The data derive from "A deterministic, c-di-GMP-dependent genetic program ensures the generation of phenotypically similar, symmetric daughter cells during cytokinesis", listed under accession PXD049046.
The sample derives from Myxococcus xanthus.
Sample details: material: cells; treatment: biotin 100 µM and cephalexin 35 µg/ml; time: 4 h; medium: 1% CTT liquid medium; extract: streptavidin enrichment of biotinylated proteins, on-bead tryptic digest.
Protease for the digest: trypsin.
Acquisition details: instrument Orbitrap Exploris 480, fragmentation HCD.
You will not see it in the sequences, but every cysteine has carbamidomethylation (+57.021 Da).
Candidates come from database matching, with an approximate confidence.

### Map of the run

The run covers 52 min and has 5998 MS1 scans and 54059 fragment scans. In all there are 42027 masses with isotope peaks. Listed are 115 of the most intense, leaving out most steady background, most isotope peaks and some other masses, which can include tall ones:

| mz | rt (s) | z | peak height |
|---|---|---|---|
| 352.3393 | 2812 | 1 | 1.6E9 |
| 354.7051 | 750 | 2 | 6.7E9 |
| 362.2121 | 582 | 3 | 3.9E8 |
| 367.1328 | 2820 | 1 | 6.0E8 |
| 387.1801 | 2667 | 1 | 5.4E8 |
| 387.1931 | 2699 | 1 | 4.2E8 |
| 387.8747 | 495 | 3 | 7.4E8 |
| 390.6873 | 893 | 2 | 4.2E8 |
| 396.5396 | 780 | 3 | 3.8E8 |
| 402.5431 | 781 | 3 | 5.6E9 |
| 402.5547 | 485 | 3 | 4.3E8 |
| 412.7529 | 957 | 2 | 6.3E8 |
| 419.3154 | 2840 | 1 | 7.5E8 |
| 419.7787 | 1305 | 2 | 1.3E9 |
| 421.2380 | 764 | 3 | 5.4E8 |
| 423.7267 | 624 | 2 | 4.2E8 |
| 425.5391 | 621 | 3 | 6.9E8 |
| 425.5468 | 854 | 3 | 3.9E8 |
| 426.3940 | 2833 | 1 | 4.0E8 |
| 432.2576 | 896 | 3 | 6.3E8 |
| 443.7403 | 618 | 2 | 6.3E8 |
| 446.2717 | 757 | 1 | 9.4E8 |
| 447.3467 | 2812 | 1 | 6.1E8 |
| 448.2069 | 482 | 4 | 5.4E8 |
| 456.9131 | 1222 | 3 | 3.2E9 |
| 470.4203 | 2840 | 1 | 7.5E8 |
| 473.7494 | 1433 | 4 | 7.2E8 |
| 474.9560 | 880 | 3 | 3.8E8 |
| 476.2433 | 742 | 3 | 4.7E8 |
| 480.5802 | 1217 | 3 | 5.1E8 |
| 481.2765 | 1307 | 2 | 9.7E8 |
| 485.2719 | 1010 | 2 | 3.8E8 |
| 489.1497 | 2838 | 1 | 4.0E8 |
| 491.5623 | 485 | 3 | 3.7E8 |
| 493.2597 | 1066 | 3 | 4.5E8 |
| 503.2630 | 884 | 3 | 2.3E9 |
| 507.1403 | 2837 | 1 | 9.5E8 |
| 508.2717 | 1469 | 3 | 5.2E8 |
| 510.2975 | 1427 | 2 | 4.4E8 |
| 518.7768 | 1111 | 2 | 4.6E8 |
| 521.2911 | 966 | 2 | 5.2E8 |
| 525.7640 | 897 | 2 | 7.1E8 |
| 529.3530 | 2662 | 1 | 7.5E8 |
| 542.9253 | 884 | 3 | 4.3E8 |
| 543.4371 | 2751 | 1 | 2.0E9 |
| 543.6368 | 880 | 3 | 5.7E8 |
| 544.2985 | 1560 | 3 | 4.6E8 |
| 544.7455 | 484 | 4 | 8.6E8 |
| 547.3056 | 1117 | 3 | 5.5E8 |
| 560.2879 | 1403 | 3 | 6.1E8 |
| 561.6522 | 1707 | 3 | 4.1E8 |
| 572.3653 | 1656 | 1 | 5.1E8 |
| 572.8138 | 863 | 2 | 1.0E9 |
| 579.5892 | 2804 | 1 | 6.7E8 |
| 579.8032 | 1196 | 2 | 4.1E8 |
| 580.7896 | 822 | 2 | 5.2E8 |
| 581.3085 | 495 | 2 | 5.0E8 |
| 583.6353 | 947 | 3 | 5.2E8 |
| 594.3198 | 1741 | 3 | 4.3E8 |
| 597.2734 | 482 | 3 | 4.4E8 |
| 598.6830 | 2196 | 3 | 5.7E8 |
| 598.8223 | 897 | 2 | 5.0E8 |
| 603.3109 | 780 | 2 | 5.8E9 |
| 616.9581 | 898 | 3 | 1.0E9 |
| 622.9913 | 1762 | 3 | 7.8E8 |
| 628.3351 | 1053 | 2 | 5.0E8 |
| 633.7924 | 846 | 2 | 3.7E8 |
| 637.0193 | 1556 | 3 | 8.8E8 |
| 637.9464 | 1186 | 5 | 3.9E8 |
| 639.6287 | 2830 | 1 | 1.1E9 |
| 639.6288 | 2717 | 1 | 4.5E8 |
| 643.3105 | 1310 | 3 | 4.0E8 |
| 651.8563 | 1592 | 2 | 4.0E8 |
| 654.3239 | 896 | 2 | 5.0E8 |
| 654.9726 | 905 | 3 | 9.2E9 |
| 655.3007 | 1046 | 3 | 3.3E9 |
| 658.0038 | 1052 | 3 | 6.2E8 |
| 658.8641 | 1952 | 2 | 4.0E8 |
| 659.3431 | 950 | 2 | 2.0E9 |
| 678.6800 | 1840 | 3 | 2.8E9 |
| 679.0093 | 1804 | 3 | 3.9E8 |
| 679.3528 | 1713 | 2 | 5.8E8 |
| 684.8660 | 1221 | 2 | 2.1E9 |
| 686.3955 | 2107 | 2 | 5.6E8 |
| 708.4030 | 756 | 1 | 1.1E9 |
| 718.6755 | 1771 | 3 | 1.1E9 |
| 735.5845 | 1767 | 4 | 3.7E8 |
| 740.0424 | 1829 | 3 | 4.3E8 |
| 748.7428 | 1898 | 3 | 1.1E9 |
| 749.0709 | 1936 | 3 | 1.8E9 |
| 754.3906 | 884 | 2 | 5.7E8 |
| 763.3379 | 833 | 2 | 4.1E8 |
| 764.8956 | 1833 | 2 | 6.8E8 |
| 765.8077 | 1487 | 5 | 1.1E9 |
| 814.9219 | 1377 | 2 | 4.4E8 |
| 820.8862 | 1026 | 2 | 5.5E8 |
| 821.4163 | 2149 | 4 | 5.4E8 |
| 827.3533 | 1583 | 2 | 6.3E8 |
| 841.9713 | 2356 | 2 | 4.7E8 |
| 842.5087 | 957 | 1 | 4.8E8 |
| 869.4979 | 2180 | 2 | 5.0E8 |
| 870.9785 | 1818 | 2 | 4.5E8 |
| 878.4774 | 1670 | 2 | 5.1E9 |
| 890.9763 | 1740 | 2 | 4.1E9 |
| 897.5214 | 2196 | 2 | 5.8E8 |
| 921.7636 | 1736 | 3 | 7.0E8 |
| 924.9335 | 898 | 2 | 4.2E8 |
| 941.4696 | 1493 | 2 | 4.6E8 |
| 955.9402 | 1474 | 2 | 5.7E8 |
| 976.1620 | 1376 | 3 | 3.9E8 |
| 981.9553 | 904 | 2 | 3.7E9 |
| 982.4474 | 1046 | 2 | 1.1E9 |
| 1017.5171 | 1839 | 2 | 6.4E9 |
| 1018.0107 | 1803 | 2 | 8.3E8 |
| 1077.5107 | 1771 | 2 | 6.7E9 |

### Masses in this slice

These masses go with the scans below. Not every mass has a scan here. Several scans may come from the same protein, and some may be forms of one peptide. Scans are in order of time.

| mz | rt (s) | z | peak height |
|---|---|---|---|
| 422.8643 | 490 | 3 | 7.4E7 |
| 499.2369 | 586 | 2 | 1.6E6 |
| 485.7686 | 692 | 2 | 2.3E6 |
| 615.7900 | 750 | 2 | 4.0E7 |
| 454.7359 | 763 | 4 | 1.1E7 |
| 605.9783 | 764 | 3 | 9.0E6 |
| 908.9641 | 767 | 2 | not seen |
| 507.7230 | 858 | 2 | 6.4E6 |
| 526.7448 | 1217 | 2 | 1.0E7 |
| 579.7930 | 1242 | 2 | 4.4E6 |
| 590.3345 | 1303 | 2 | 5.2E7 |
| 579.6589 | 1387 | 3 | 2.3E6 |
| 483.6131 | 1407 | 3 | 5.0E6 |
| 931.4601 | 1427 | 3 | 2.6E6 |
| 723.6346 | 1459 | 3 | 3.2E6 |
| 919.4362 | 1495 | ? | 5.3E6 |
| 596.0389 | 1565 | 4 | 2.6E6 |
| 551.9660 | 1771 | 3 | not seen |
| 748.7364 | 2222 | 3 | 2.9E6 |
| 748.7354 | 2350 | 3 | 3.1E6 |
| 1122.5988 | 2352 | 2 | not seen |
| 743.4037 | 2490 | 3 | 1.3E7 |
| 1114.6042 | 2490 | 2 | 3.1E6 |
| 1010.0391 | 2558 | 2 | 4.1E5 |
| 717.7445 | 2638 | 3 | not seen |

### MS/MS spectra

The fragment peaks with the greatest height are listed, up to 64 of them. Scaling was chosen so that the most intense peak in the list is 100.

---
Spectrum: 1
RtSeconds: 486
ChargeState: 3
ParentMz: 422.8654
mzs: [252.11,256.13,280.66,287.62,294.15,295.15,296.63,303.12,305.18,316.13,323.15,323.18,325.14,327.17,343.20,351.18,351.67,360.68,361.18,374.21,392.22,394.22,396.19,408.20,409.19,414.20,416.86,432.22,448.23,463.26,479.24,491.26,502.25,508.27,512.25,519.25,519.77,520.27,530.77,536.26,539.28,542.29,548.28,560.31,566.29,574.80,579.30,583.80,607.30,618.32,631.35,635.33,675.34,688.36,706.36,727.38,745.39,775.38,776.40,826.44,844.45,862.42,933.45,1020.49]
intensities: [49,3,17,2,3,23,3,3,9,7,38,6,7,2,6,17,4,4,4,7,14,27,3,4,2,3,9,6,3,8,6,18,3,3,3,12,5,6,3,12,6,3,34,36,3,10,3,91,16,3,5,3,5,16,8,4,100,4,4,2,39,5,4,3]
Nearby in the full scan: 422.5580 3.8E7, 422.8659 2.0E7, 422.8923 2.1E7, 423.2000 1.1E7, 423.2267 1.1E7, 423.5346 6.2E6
Explained peaks:
287.62	b5-H2O(2+)
296.63	b5(2+)
316.13	b6-H2O(2+)
325.14	b6(2+)
361.18	y3
416.86	precursor-H2O(3+)
432.22	y4
448.23	y9-H2O(2+)
519.25	y5
618.32	y6
675.34	y7
776.40	y8
What it could be:
1. HDTHTGVSAADR, 90%
Protein: 3,4-dihydroxy-2-butanone 4-phosphate synthase (ribBA, Q1D6W6)

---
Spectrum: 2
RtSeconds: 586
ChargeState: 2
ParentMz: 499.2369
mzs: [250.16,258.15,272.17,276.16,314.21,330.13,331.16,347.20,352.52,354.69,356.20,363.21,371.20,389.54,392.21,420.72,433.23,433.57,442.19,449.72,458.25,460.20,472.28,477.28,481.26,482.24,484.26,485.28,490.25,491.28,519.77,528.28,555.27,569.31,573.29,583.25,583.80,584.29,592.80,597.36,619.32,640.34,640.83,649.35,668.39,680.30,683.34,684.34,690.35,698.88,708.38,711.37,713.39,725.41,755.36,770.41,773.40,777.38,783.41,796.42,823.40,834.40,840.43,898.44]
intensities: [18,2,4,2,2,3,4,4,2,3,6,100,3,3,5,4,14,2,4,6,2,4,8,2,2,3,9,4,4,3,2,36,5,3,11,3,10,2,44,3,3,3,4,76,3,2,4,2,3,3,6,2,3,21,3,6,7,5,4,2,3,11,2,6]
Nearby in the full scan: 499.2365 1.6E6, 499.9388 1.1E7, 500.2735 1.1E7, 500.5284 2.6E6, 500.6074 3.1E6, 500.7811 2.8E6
Explained peaks:
258.15	y2-H2O
472.28	y4
690.35	y6
713.39	y7-CH4SO
770.41	y8-CH4SO
777.38	y7
834.40	y8
What it could be:
1. YGSAM(ox)PVEK, 90%
Protein: Phosphatidylserine decarboxylase proenzyme (psd, Q1D614)

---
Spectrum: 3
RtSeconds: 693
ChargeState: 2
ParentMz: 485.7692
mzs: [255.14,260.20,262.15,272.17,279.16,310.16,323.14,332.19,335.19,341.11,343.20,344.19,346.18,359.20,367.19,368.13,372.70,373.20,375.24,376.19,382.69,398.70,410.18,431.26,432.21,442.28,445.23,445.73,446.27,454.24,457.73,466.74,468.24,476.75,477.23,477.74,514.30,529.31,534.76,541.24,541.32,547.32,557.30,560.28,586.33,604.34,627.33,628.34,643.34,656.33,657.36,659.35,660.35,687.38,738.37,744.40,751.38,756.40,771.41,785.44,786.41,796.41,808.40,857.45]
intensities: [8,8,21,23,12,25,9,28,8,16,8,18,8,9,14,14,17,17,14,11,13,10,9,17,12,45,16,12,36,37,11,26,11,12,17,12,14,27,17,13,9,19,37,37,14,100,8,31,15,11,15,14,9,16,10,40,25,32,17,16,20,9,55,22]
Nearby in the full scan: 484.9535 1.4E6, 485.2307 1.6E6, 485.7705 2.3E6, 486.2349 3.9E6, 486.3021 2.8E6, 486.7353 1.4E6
Explained peaks:
255.14	y2-NH3
272.17	y2
359.20	y3
529.31	y5
657.36	y6
786.41	y7
857.45	y8
What it could be:
1. IAEQGLSPR, 90%
Protein: O-methyltransferase (MXAN_3569, Q1D6G4)
Looks chimeric with: YGM(ox)GTAISR, charge 2, m/z 486.23; its peaks: y2 262.15, b3 368.13, y3 375.24, y4 446.27, y5 547.32, y6 604.34, y7 751.38, y8 808.40

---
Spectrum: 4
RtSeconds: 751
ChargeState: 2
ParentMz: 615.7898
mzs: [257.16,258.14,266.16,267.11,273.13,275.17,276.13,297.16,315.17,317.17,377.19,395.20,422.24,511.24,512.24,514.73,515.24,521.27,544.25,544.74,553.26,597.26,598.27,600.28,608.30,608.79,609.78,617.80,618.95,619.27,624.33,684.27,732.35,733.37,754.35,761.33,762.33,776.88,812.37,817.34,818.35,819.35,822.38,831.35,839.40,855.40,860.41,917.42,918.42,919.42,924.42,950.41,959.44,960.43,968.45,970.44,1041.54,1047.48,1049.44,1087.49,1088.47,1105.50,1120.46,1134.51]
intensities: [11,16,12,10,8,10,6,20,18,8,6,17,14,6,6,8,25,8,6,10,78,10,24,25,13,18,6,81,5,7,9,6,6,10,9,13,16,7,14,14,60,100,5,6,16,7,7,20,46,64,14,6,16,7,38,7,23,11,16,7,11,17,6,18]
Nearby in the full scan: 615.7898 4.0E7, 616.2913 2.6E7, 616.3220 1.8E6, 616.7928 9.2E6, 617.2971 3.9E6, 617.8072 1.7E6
Explained peaks:
297.16	b3-H2O
315.17	b3
377.19	y3-H2O
395.20	y3
597.26	y5
817.34	y7
819.35	b8-NH3
What it could be:
1. VSQVGYSDYGR, 90%
Protein: Phosphatidylserine decarboxylase proenzyme (psd, Q1D614)

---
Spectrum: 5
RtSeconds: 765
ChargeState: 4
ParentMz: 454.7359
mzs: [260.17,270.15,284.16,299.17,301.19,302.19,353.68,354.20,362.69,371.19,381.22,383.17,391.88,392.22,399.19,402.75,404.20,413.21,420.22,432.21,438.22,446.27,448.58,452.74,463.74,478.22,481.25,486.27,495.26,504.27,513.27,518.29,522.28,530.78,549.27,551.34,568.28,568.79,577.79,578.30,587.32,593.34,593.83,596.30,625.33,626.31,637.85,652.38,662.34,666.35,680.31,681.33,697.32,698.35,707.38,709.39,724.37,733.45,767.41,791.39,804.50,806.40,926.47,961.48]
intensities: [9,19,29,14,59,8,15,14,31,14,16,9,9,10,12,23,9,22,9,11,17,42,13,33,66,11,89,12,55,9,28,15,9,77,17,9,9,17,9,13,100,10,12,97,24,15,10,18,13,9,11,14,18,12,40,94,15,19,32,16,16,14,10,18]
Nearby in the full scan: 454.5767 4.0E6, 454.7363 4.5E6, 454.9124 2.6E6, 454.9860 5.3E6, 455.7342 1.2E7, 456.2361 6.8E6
Explained peaks:
284.16	y3-NH3
301.19	y3
353.68	y7-H2O(2+)
362.69	y7(2+)
404.20	y8-H2O(2+)
413.21	y8(2+)
463.74	y9(2+)
486.27	y5
504.27	y10-H2O(2+)
513.27	y10(2+)
568.28	y16(3+)
568.79	y11-H2O(2+)
577.79	y11(2+)
587.32	y6
626.31	y12-H2O(2+)
662.34	b6
724.37	y7
791.39	b7
926.47	y9
What it could be:
1. IKAAYDEVTTHTGQPGK, 99%
Protein: Phosphatidylserine decarboxylase proenzyme (psd, Q1D614)

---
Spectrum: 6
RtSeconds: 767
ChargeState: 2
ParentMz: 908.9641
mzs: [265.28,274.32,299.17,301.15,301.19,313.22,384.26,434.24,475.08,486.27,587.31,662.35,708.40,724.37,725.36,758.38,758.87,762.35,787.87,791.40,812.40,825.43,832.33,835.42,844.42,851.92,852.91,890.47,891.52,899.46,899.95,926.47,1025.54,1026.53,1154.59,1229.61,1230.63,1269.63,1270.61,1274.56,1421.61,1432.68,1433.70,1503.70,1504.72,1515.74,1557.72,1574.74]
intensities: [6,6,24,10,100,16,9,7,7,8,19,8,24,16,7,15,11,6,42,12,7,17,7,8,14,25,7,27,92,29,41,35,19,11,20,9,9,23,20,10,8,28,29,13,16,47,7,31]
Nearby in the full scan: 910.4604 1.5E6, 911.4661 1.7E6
Explained peaks:
301.19	y3
313.22	b3
384.26	b4
434.24	internal KAAY
486.27	y5
587.31	y6
662.35	b6
724.37	y7
758.38	b14(2+)
787.87	y15(2+)
791.40	b7
825.43	y8
835.42	b16(2+)
851.92	y16(2+)
890.47	b8
899.46	precursor-H2O(2+)
899.95	precursor-NH3(2+)
926.47	y9
1025.54	y10
1154.59	y11
1229.61	b11
1269.63	y12
1432.68	y13
1503.70	y14
1515.74	b14
1557.72	y15-NH3
1574.74	y15
What it could be:
1. IKAAYDEVTTHTGQPGK picked at isotope +1, 99%
Protein: Phosphatidylserine decarboxylase proenzyme (psd, Q1D614)

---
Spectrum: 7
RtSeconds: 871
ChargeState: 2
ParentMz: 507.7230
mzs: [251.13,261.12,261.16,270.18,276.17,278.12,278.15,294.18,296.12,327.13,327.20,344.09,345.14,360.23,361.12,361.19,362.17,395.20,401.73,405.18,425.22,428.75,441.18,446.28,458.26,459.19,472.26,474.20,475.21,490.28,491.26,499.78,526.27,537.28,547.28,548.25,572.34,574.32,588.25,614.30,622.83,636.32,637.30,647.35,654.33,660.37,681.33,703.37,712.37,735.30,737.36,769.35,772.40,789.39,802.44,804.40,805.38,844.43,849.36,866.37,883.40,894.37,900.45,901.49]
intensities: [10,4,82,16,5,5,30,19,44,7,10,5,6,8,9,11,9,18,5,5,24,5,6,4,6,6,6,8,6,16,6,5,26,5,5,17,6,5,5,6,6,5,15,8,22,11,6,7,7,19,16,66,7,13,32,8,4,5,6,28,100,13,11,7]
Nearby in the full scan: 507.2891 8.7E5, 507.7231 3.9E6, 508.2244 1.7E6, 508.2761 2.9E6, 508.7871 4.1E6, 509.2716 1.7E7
Explained peaks:
261.12	y2-NH3
278.15	y2
327.13	internal DQT-H2O
344.09	b3-NH3
345.14	internal DQT
361.12	b3
425.22	y3
526.27	y4
636.32	y5-H2O
637.30	y5-NH3
654.33	y5
769.35	y6
866.37	y7-NH3
883.40	y7
What it could be:
1. MNDQTFMK, 99%
Protein: Phosphatidylserine decarboxylase proenzyme (psd, Q1D614)

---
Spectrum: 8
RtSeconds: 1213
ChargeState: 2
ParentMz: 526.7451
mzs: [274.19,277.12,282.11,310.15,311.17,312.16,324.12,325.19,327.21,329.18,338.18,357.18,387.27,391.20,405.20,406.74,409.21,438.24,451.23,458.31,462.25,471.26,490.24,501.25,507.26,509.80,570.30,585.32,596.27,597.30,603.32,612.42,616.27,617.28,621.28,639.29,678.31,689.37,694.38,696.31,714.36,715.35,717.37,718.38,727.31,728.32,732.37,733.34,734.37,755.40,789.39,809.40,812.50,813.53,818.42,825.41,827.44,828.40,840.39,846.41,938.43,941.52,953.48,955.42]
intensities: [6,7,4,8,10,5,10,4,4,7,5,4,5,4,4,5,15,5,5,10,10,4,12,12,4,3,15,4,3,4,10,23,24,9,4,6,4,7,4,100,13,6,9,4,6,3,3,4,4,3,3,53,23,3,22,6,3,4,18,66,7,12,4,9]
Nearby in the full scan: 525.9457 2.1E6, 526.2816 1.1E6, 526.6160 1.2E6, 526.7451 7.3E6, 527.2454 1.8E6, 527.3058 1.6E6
Explained peaks:
277.12	internal FE
327.21	internal LGR
329.18	a4
357.18	b4
405.20	y7(2+)
490.24	internal GRFE
570.30	b6
621.28	y5-H2O
639.29	y5
678.31	y6-H2O
689.37	a7
696.31	y6
717.37	b7
809.40	y7
818.42	a8
828.40	b8-H2O
846.41	b8
938.43	y8
What it could be:
1. GGELGRFEMG, 99%
Protein: Phosphatidylserine decarboxylase proenzyme (psd, Q1D614)

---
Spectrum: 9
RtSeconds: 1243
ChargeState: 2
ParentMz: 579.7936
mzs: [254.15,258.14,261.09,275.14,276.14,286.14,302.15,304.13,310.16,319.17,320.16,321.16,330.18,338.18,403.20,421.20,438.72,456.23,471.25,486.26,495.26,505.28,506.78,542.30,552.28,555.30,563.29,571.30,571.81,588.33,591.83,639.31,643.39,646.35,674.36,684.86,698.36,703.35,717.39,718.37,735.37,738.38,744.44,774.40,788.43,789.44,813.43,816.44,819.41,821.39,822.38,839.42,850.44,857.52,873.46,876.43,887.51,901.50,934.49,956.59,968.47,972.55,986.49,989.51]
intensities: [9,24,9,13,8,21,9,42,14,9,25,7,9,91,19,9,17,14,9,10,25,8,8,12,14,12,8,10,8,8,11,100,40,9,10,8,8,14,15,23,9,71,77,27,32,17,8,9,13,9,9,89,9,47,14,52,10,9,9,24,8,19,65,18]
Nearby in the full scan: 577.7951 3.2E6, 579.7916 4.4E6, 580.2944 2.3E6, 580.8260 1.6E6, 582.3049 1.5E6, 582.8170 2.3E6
Explained peaks:
302.15	b3-H2O
320.16	b3
321.16	y2-NH3
338.18	y2
403.20	b4-H2O
421.20	b4
552.28	y4
639.31	y5
738.38	y6
821.39	b8
839.42	y7
968.47	y8-H2O
986.49	y8
What it could be:
1. TAFTVSVDYR, 99%
Protein: 3,4-dihydroxy-2-butanone 4-phosphate synthase (ribBA, Q1D6W6)

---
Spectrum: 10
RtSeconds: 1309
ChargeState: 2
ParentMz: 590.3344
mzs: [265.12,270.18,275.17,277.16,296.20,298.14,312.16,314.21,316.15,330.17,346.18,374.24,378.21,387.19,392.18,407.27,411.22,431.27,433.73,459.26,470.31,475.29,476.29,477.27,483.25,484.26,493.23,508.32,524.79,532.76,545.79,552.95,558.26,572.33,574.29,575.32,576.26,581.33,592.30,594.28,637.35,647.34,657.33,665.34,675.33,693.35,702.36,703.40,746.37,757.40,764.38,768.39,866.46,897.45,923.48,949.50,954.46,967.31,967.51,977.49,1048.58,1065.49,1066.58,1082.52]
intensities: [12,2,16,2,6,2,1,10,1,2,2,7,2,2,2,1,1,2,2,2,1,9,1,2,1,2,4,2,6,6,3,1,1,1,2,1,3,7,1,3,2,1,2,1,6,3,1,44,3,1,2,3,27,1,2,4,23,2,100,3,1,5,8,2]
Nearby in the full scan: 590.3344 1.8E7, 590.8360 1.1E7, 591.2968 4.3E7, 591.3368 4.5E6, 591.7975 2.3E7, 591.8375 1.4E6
Explained peaks:
265.12	internal TY
275.17	y3
277.16	internal YL
296.20	b3-H2O
298.14	internal DTV-H2O
312.16	internal LDT-H2O
314.21	b3
316.15	internal DTV
330.17	internal LDT
374.24	y4
387.19	internal DTVA
392.18	internal YLD
433.73	y8(2+)
459.26	b4-H2O
477.27	b4
484.26	y9(2+)
493.23	internal TYLD
524.79	y10-H2O(2+)
581.33	precursor-H2O(2+)
703.40	y7
866.46	y8
949.50	y9-H2O
967.51	y9
1066.58	y10
What it could be:
1. LVTYLDTVAGK, 98%
Protein: Phosphatidylserine decarboxylase proenzyme (psd, Q1D614)
Looks chimeric with: VQGEMETFLK, charge 2, m/z 591.30; its peaks: y3 407.27, y4 508.32, y5 637.35, y6 768.39, y8 954.46, y9 1082.52

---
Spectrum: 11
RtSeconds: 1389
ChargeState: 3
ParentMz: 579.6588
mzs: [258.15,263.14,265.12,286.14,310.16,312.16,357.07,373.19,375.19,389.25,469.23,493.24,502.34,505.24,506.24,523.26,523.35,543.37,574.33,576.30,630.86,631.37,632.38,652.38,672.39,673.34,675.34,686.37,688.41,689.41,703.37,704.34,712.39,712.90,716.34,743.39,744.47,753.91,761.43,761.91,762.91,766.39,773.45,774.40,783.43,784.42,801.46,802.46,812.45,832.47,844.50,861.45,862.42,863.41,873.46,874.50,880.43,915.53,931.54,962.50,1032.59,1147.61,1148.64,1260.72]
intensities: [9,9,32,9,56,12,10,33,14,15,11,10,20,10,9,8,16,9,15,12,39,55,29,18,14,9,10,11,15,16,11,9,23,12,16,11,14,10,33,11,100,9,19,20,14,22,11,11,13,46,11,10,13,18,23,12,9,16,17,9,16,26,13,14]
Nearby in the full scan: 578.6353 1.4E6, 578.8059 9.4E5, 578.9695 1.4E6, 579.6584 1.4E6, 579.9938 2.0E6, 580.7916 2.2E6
Compared with scan 10, the neutral mass is about 557.30 Da heavier. Shifted by that mass, divided by the ion's charge: that scan's y3 to 832.47 (y8 here), y4 to 931.54 (y9 here), y7 to 1260.72 (y12 here), y8(2+) to 712.39 (y13(2+) here), y9(2+) to 762.91 (y14(2+) here).
Explained peaks:
630.86	y12(2+)
703.37	y13-H2O(2+)
712.39	y13(2+)
753.91	y14-H2O(2+)
761.43	y7
762.91	y14(2+)
812.45	y15(2+)
832.47	y8
931.54	y9
1032.59	y10
1147.61	y11
1260.72	y12
What it could be:
1. LVTYLDTVAGKCAVVK, 99%
Protein: Phosphatidylserine decarboxylase proenzyme (psd, Q1D614)

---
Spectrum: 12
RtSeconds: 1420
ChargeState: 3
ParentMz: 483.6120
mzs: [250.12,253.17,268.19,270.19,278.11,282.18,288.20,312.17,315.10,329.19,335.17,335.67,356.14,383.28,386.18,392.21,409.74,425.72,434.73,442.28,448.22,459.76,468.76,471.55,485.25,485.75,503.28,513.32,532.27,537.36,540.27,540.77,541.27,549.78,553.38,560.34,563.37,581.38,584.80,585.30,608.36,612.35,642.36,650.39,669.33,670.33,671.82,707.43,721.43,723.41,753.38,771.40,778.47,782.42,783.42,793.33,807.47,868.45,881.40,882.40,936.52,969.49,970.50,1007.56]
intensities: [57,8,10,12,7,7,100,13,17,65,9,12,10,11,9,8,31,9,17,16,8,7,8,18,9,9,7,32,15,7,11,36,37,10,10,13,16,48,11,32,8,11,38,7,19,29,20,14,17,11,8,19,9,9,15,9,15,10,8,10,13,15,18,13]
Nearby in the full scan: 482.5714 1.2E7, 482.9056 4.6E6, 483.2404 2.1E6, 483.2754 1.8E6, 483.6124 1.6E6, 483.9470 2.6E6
Explained peaks:
253.17	b2-NH3
270.19	b2
282.18	b5-H2O(2+)
312.17	y3-NH3
329.19	y3
356.14	internal PEE
383.28	b3
425.72	y8-H2O(2+)
434.73	y8(2+)
442.28	y4
459.76	b8-H2O(2+)
468.76	b8(2+)
485.25	y9(2+)
485.75	y9(2+) iso1
513.32	y5
553.38	a5
563.37	b5-H2O
581.38	b5
642.36	y6
753.38	y7-H2O
771.40	y7
807.47	b7
868.45	y8
936.52	b8
969.49	y9
970.50	y9 iso1
1007.56	b9
What it could be:
1. LRIPTPEEALPGR, 99%
Protein: Peptide methionine sulfoxide reductase MsrA (msrA, Q1CWQ0)

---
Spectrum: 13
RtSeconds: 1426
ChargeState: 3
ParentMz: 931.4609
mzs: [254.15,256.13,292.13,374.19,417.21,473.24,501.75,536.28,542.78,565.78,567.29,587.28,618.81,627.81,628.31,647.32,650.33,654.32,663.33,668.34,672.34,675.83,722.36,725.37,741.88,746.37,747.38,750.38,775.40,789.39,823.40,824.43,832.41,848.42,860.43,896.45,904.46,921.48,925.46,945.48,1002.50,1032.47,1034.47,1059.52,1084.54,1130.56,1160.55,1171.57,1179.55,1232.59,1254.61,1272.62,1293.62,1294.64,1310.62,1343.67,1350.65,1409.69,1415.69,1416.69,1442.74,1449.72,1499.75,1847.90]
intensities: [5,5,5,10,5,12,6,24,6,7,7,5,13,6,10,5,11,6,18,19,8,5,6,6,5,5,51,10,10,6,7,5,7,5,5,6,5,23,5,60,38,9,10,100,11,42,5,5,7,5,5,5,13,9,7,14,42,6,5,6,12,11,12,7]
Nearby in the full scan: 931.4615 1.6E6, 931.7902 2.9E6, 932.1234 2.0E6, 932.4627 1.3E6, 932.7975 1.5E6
Explained peaks:
254.15	internal PGV
256.13	internal TPG
292.13	internal YQ
374.19	y6(2+)
417.21	internal PGVY
473.24	y8(2+)
501.75	y9(2+)
536.28	y4
542.78	b9(2+)
565.78	y11(2+)
567.29	b4
627.81	b11-H2O(2+)
628.31	b11-NH3(2+)
647.32	y12(2+)
650.33	y5
663.33	b12-H2O(2+)
668.34	b5
672.34	b12(2+)
675.83	y13(2+)
725.37	y14(2+)
741.88	b14-NH3(2+)
747.38	y6
750.38	b14(2+)
823.40	b15-NH3(2+)
848.42	y7
904.46	b8-NH3
921.48	b8
925.46	precursor-H2O(3+)
945.48	y8
1002.50	y9
1059.52	y10
1084.54	b9
1130.56	y11
1171.57	b10
1254.61	b11-H2O
1272.62	b11
1293.62	y12
1343.67	b12
1350.65	y13
1442.74	b13
1449.72	y14
1499.75	b14
1847.90	b18
What it could be:
1. KFYQTPGVYSTAVGYAGGPTPNPTYR, 99%
Protein: Peptide methionine sulfoxide reductase MsrA (msrA, Q1CWQ0)

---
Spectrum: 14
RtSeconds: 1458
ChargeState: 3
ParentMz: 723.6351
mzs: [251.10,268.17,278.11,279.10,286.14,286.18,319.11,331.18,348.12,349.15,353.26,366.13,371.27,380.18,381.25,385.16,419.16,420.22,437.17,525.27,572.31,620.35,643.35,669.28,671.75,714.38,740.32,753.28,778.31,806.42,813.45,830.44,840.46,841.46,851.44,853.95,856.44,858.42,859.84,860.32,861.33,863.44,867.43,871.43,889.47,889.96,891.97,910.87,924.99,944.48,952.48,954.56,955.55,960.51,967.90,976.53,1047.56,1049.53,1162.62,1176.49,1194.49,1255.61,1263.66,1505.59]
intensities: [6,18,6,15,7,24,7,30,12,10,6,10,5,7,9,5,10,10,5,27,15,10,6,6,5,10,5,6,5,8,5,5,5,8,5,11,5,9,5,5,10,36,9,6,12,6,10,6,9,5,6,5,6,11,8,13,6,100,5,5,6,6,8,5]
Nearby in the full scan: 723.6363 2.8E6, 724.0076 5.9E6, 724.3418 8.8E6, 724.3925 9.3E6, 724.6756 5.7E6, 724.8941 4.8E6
Explained peaks:
349.15	b3
380.18	y3
861.33	y14(2+)
910.87	y15(2+)
967.90	y16(2+)
1505.59	b13-H2O
What it could be:
1. AYNVDMEEAEHSFEHYPT, 60%
Protein: Phosphatidylserine decarboxylase proenzyme (psd, Q1D614), if the peptide is right

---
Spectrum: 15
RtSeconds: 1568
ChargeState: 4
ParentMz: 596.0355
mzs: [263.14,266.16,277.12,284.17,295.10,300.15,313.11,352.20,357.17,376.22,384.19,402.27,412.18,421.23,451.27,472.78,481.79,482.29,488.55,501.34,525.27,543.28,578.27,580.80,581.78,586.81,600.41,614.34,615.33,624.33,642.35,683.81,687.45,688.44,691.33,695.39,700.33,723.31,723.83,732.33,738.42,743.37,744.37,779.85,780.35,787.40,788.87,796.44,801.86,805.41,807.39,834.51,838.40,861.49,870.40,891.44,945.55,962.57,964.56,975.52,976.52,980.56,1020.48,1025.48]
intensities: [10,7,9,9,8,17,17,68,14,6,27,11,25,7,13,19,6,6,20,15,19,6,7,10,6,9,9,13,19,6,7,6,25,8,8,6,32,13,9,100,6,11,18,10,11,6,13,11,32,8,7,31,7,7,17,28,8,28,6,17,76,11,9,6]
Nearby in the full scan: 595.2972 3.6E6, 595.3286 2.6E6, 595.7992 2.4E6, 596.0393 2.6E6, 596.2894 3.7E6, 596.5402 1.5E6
Explained peaks:
266.16	y2-H2O
284.17	y2
313.11	b4-H2O
376.22	internal LVY
412.18	b5-H2O
421.23	y3
488.55	y13(3+)
525.27	b6-H2O
543.28	b6
581.78	y10(2+)
624.33	b7-H2O
642.35	b7
683.81	y12(2+)
700.33	y13-CH4SO(2+)
732.33	y13(2+)
787.40	b8-H2O
788.87	y14(2+)
805.41	b8
838.40	y15-CH4SO(2+)
870.40	y15(2+)
1025.48	y9
What it could be:
1. EGSGVLVYLPGM(ox)HGDDFGIHHK, 90%
Protein: 3,4-dihydroxy-2-butanone 4-phosphate synthase (ribBA, Q1D6W6)

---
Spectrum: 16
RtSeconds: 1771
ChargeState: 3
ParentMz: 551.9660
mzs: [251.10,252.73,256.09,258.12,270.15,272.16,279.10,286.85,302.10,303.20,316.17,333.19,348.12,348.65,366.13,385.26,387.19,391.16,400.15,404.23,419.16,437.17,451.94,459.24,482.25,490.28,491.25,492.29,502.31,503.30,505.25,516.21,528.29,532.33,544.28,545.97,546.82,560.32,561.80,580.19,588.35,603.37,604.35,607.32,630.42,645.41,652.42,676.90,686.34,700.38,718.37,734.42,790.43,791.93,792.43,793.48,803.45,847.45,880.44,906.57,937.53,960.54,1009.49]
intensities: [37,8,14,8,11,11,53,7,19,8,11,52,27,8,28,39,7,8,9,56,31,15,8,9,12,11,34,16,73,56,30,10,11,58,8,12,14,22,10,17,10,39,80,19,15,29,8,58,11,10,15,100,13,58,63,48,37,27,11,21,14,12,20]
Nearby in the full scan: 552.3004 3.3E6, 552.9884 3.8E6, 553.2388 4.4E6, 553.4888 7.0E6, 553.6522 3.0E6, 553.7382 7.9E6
Explained peaks:
302.10	b3
385.26	y3
505.25	b9(2+)
528.29	y13(3+)
532.33	y4
545.97	precursor-H2O(3+)
546.82	y9(2+)
603.37	y10(2+)
645.41	y5
676.90	y11(2+)
734.42	y12(2+)
791.93	y13(2+)
792.43	y13(2+) iso1
1009.49	b9
What it could be:
1. ADDFLRPGHIFPLR, 99%
Protein: 3,4-dihydroxy-2-butanone 4-phosphate synthase (ribBA, Q1D6W6)

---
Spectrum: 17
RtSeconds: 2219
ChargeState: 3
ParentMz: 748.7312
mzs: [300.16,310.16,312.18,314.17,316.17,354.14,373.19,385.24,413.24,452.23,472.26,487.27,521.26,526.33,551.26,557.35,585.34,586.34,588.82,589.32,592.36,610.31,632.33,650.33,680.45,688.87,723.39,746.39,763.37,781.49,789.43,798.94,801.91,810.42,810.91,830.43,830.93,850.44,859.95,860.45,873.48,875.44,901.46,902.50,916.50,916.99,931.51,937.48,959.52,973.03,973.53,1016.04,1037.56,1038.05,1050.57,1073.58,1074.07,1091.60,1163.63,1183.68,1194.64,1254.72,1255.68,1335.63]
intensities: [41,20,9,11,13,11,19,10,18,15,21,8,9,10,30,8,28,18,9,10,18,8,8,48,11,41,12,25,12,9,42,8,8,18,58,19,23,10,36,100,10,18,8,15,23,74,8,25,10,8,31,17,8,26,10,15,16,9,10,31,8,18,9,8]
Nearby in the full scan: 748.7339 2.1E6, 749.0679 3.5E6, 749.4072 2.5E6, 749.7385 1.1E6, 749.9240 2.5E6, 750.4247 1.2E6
Explained peaks:
373.19	b3
472.26	b4
487.27	y5-CH4SO
551.26	y5
557.35	a5
585.34	b5
588.82	b9-H2O(2+)
589.32	b9-H2O(2+) iso1
610.31	internal PK(bio)SA
632.33	y6-H2O
650.33	y6
688.87	b11-H2O(2+)
789.43	b13-NH3(2+)
810.42	internal PK(bio)SALS
830.43	y14(2+)
830.93	y14(2+) iso1
850.44	y8
873.48	y9-CH4SO
937.48	y9
1050.57	y10
1194.64	b9
What it could be:
1. LMQVLPK(bio)SALSTVVGM(ox)ATR, 40%
Protein: Phosphatidylserine decarboxylase proenzyme (psd, Q1D614), if the peptide is right

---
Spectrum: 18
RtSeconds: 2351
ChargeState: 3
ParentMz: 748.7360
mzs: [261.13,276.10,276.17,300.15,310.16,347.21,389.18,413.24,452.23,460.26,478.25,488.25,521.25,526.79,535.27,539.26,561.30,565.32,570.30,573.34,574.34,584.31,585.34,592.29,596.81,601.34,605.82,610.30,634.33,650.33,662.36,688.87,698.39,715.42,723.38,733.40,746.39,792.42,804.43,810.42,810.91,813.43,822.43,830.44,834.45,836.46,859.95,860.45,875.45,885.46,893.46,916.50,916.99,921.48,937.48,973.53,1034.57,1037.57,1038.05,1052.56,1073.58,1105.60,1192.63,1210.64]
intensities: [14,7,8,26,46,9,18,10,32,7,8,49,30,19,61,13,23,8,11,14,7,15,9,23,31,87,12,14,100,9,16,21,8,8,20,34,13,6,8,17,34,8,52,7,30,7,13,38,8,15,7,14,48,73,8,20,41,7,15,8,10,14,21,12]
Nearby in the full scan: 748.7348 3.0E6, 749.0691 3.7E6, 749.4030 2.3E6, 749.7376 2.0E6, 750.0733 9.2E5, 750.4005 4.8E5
Explained peaks:
261.13	b2
276.10	internal M(ox)Q
276.17	y2
347.21	y3
389.18	b3
452.23	internal PK(bio)
460.26	a4
478.25	y4
488.25	b4
521.25	internal PK(bio)S-H2O
526.79	b7(2+)
535.27	y5
539.26	internal PK(bio)S
561.30	b8-H2O(2+)
565.32	internal LPK(bio)
570.30	b8(2+)
573.34	a5
584.31	b5-NH3
596.81	y12(2+)
601.34	b5
605.82	b9(2+)
610.30	internal PK(bio)SA
634.33	y6
662.36	b10(2+)
698.39	b6
723.38	internal PK(bio)SAL
733.40	y7
810.42	internal PK(bio)SALS
813.43	y14-H2O(2+)
822.43	y14(2+)
834.45	y8
921.48	y9
1034.57	y10
1052.56	b7
1105.60	y11
1192.63	y12
1210.64	b9
What it could be:
1. LM(ox)QVLPK(bio)SALSTVVGMATR, 90%
Protein: Phosphatidylserine decarboxylase proenzyme (psd, Q1D614)

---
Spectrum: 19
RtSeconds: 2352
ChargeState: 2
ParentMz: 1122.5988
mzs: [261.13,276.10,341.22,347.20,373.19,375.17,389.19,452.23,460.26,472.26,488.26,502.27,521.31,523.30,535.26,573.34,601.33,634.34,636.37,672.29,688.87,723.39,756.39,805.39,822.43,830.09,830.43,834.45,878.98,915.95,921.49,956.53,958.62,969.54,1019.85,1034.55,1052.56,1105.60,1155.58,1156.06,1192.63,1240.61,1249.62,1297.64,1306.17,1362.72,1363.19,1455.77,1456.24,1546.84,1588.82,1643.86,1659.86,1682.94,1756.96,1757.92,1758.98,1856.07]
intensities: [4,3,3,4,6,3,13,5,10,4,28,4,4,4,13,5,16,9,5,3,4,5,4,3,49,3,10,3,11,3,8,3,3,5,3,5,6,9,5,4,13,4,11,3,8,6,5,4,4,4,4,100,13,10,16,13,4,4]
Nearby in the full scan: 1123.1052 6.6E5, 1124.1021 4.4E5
Same neutral mass as scan 18, at another charge and at about the same time. Shared peaks include scan 18's y5, y6, y8, y9, y10, y11, y12 and y14(2+).
Explained peaks:
261.13	b2
276.10	internal M(ox)Q
347.20	y3
375.17	internal M(ox)QV
389.19	b3
452.23	y9-H2O(2+)
460.26	a4
488.26	b4
535.26	y5
573.34	a5
601.33	b5
634.34	y6
723.39	internal PK(bio)SAL
756.39	b12(2+)
822.43	y14(2+)
834.45	y8
878.98	y15(2+)
921.49	y9
1034.55	y10
1052.56	b7
1105.60	y11
1192.63	y12
1643.86	y14
1756.96	y15
What it could be:
1. LM(ox)QVLPK(bio)SALSTVVGMATR, 90%
Protein: Phosphatidylserine decarboxylase proenzyme (psd, Q1D614)

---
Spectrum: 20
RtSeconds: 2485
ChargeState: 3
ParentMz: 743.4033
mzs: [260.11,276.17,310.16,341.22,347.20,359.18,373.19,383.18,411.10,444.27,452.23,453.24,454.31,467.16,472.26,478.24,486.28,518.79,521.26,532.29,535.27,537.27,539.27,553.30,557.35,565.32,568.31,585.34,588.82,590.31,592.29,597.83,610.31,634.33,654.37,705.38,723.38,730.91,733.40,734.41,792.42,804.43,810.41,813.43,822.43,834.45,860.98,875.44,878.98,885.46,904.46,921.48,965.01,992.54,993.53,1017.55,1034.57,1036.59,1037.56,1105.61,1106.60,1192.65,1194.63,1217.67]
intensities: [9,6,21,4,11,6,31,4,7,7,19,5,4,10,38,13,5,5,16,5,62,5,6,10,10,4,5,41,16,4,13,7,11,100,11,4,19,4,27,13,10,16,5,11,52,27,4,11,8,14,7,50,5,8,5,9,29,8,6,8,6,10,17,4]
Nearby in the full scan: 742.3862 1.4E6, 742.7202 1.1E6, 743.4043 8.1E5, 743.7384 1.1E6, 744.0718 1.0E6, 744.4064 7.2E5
Against scan 19, this peptide measures about 15.99 Da lighter. Shared peaks include scan 19's y6, y8, y9, y10, y11, y12, y14(2+) and y15(2+). Shifted by that mass: scan 19's b3 to 373.19, b4 to 472.26, b5 to 585.34.
Explained peaks:
260.11	internal MQ
276.17	y2
341.22	internal QVL
347.20	y3
359.18	internal MQV
373.19	b3
444.27	a4
452.23	internal PK(bio)
472.26	b4
478.24	y4
518.79	b7(2+)
521.26	internal PK(bio)S-H2O
535.27	y5
539.27	internal PK(bio)S
553.30	y11(2+)
557.35	a5
565.32	internal LPK(bio)
568.31	b5-NH3
585.34	b5
588.82	b9-H2O(2+)
597.83	b9(2+)
610.31	internal PK(bio)SA
634.33	y6
654.37	b10(2+)
733.40	y7
810.41	internal PK(bio)SALS
813.43	y14-H2O(2+)
822.43	y14(2+)
834.45	y8
878.98	y15(2+)
904.46	y9-NH3
921.48	y9
992.54	y17(2+)
1017.55	y10-NH3
1034.57	y10
1105.61	y11
1192.65	y12
1194.63	b9
What it could be:
1. LMQVLPK(bio)SALSTVVGMATR, 90%
Protein: Phosphatidylserine decarboxylase proenzyme (psd, Q1D614)

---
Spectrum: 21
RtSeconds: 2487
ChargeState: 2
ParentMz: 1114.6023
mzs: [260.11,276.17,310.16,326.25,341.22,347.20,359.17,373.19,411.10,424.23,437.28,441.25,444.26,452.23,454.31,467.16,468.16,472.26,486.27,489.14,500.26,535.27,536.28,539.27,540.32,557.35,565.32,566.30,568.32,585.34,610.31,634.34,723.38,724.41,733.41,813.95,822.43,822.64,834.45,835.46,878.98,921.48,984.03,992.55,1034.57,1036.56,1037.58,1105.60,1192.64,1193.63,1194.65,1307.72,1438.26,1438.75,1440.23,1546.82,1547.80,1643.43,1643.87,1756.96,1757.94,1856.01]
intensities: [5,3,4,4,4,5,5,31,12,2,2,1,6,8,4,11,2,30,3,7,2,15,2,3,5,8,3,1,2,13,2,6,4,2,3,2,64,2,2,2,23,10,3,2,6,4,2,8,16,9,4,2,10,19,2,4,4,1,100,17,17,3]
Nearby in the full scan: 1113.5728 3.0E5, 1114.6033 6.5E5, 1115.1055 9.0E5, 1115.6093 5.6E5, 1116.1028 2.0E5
The same neutral mass as scan 20, in a different charge state and at about the same time. The peaks in common include scan 20's y8, y9, y10, y11, y12, y14(2+), y15(2+) and y17(2+).
Explained peaks:
260.11	internal MQ
276.17	y2
341.22	internal QVL
347.20	y3
359.17	internal MQV
373.19	b3
444.26	a4
452.23	internal PK(bio)
472.26	b4
535.27	y5
539.27	internal PK(bio)S
557.35	a5
565.32	internal LPK(bio)
568.32	b5-NH3
585.34	b5
634.34	y6
723.38	internal PK(bio)SAL
733.41	y7
822.43	y14(2+)
834.45	y8
878.98	y15(2+)
921.48	y9
984.03	y17-NH3(2+)
992.55	y17(2+)
1034.57	y10
1036.56	b7
1105.60	y11
1192.64	y12
1194.65	b9
1307.72	b10
1546.82	y13
1643.87	y14
1756.96	y15
1856.01	y16
What it could be:
1. LMQVLPK(bio)SALSTVVGMATR, 90%
Protein: Phosphatidylserine decarboxylase proenzyme (psd, Q1D614)

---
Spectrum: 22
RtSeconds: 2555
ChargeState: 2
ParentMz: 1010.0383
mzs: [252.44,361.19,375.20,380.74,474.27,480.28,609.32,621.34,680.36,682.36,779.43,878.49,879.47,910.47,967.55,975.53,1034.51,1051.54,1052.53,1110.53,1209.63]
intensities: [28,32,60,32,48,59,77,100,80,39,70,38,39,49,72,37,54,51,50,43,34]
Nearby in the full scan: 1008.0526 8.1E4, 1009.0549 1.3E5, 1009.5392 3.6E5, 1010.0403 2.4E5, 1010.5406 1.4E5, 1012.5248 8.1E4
Explained peaks:
361.19	internal FNV
375.20	b3
474.27	b4
480.28	internal PPSVV
621.34	b5
967.55	y10
1034.51	b9-NH3
1051.54	b9
What it could be:
1. LFNVFPTTMPPSVVEAVVA picked at isotope +1, 60%
Protein: O-methyltransferase (MXAN_3569, Q1D6G4), if the peptide is right

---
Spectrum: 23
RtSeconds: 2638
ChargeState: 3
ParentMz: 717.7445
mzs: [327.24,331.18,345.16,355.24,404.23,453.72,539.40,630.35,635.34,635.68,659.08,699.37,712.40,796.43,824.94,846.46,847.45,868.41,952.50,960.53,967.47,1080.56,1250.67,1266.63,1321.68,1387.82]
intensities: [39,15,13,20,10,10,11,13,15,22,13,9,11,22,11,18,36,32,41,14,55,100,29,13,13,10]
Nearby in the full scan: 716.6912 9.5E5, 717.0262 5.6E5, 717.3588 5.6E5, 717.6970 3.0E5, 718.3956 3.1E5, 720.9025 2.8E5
Explained peaks: -
What it could be: not identified

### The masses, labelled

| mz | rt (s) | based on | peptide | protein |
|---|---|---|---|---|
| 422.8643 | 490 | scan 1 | HDTHTGVSAADR | ribBA |
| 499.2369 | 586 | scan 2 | YGSAM(ox)PVEK | psd |
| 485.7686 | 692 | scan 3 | IAEQGLSPR | O-methyltransferase (Q1D6G4) |
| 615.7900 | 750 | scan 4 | VSQVGYSDYGR | psd |
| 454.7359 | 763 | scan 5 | IKAAYDEVTTHTGQPGK | psd |
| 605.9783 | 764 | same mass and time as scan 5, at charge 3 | IKAAYDEVTTHTGQPGK | psd |
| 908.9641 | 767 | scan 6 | IKAAYDEVTTHTGQPGK picked at isotope +1 | psd |
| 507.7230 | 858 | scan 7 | MNDQTFMK | psd |
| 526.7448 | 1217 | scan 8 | GGELGRFEMG | psd |
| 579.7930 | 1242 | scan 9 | TAFTVSVDYR | ribBA |
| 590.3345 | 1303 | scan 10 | LVTYLDTVAGK | psd |
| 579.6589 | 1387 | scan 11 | LVTYLDTVAGKCAVVK | psd |
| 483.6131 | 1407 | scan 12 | LRIPTPEEALPGR | msrA |
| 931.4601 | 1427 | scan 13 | KFYQTPGVYSTAVGYAGGPTPNPTYR | msrA |
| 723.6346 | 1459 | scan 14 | AYNVDMEEAEHSFEHYPT (uncertain) | psd, if the peptide is right |
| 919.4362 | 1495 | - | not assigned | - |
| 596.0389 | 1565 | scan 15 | EGSGVLVYLPGM(ox)HGDDFGIHHK | ribBA |
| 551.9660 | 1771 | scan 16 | ADDFLRPGHIFPLR | ribBA |
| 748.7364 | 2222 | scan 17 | LMQVLPK(bio)SALSTVVGM(ox)ATR (only a guess) | psd, if the peptide is right |
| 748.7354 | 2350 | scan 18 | LM(ox)QVLPK(bio)SALSTVVGMATR | psd |
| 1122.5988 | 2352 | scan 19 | LM(ox)QVLPK(bio)SALSTVVGMATR | psd |
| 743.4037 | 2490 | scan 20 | LMQVLPK(bio)SALSTVVGMATR | psd |
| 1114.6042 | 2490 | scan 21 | LMQVLPK(bio)SALSTVVGMATR | psd |
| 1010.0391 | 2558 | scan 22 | LFNVFPTTMPPSVVEAVVA picked at isotope +1 (uncertain) | O-methyltransferase (Q1D6G4), if the peptide is right |
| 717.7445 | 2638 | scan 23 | not assigned | - |

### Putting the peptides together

- Scans 1, 9, 15 and 16: 4 peptides of 3,4-dihydroxy-2-butanone 4-phosphate synthase (ribBA, Q1D6W6). These scans cover residues 87-108, 122-135 and 289-310 of its 373 residues.
- Scans 2, 4, 5, 6, 7, 8, 10, 11, 18, 19, 20 and 21: 8 peptides of Phosphatidylserine decarboxylase proenzyme (psd, Q1D614). These scans cover residues 1-27, 93-103, 184-199, 208-224 and 228-246 of its 280 residues. Scans 14 and 17 may belong here too.
- Scans 12 and 13: 2 peptides of Peptide methionine sulfoxide reductase MsrA (msrA, Q1CWQ0). These scans cover residues 9-21 and 62-87 of its 218 residues.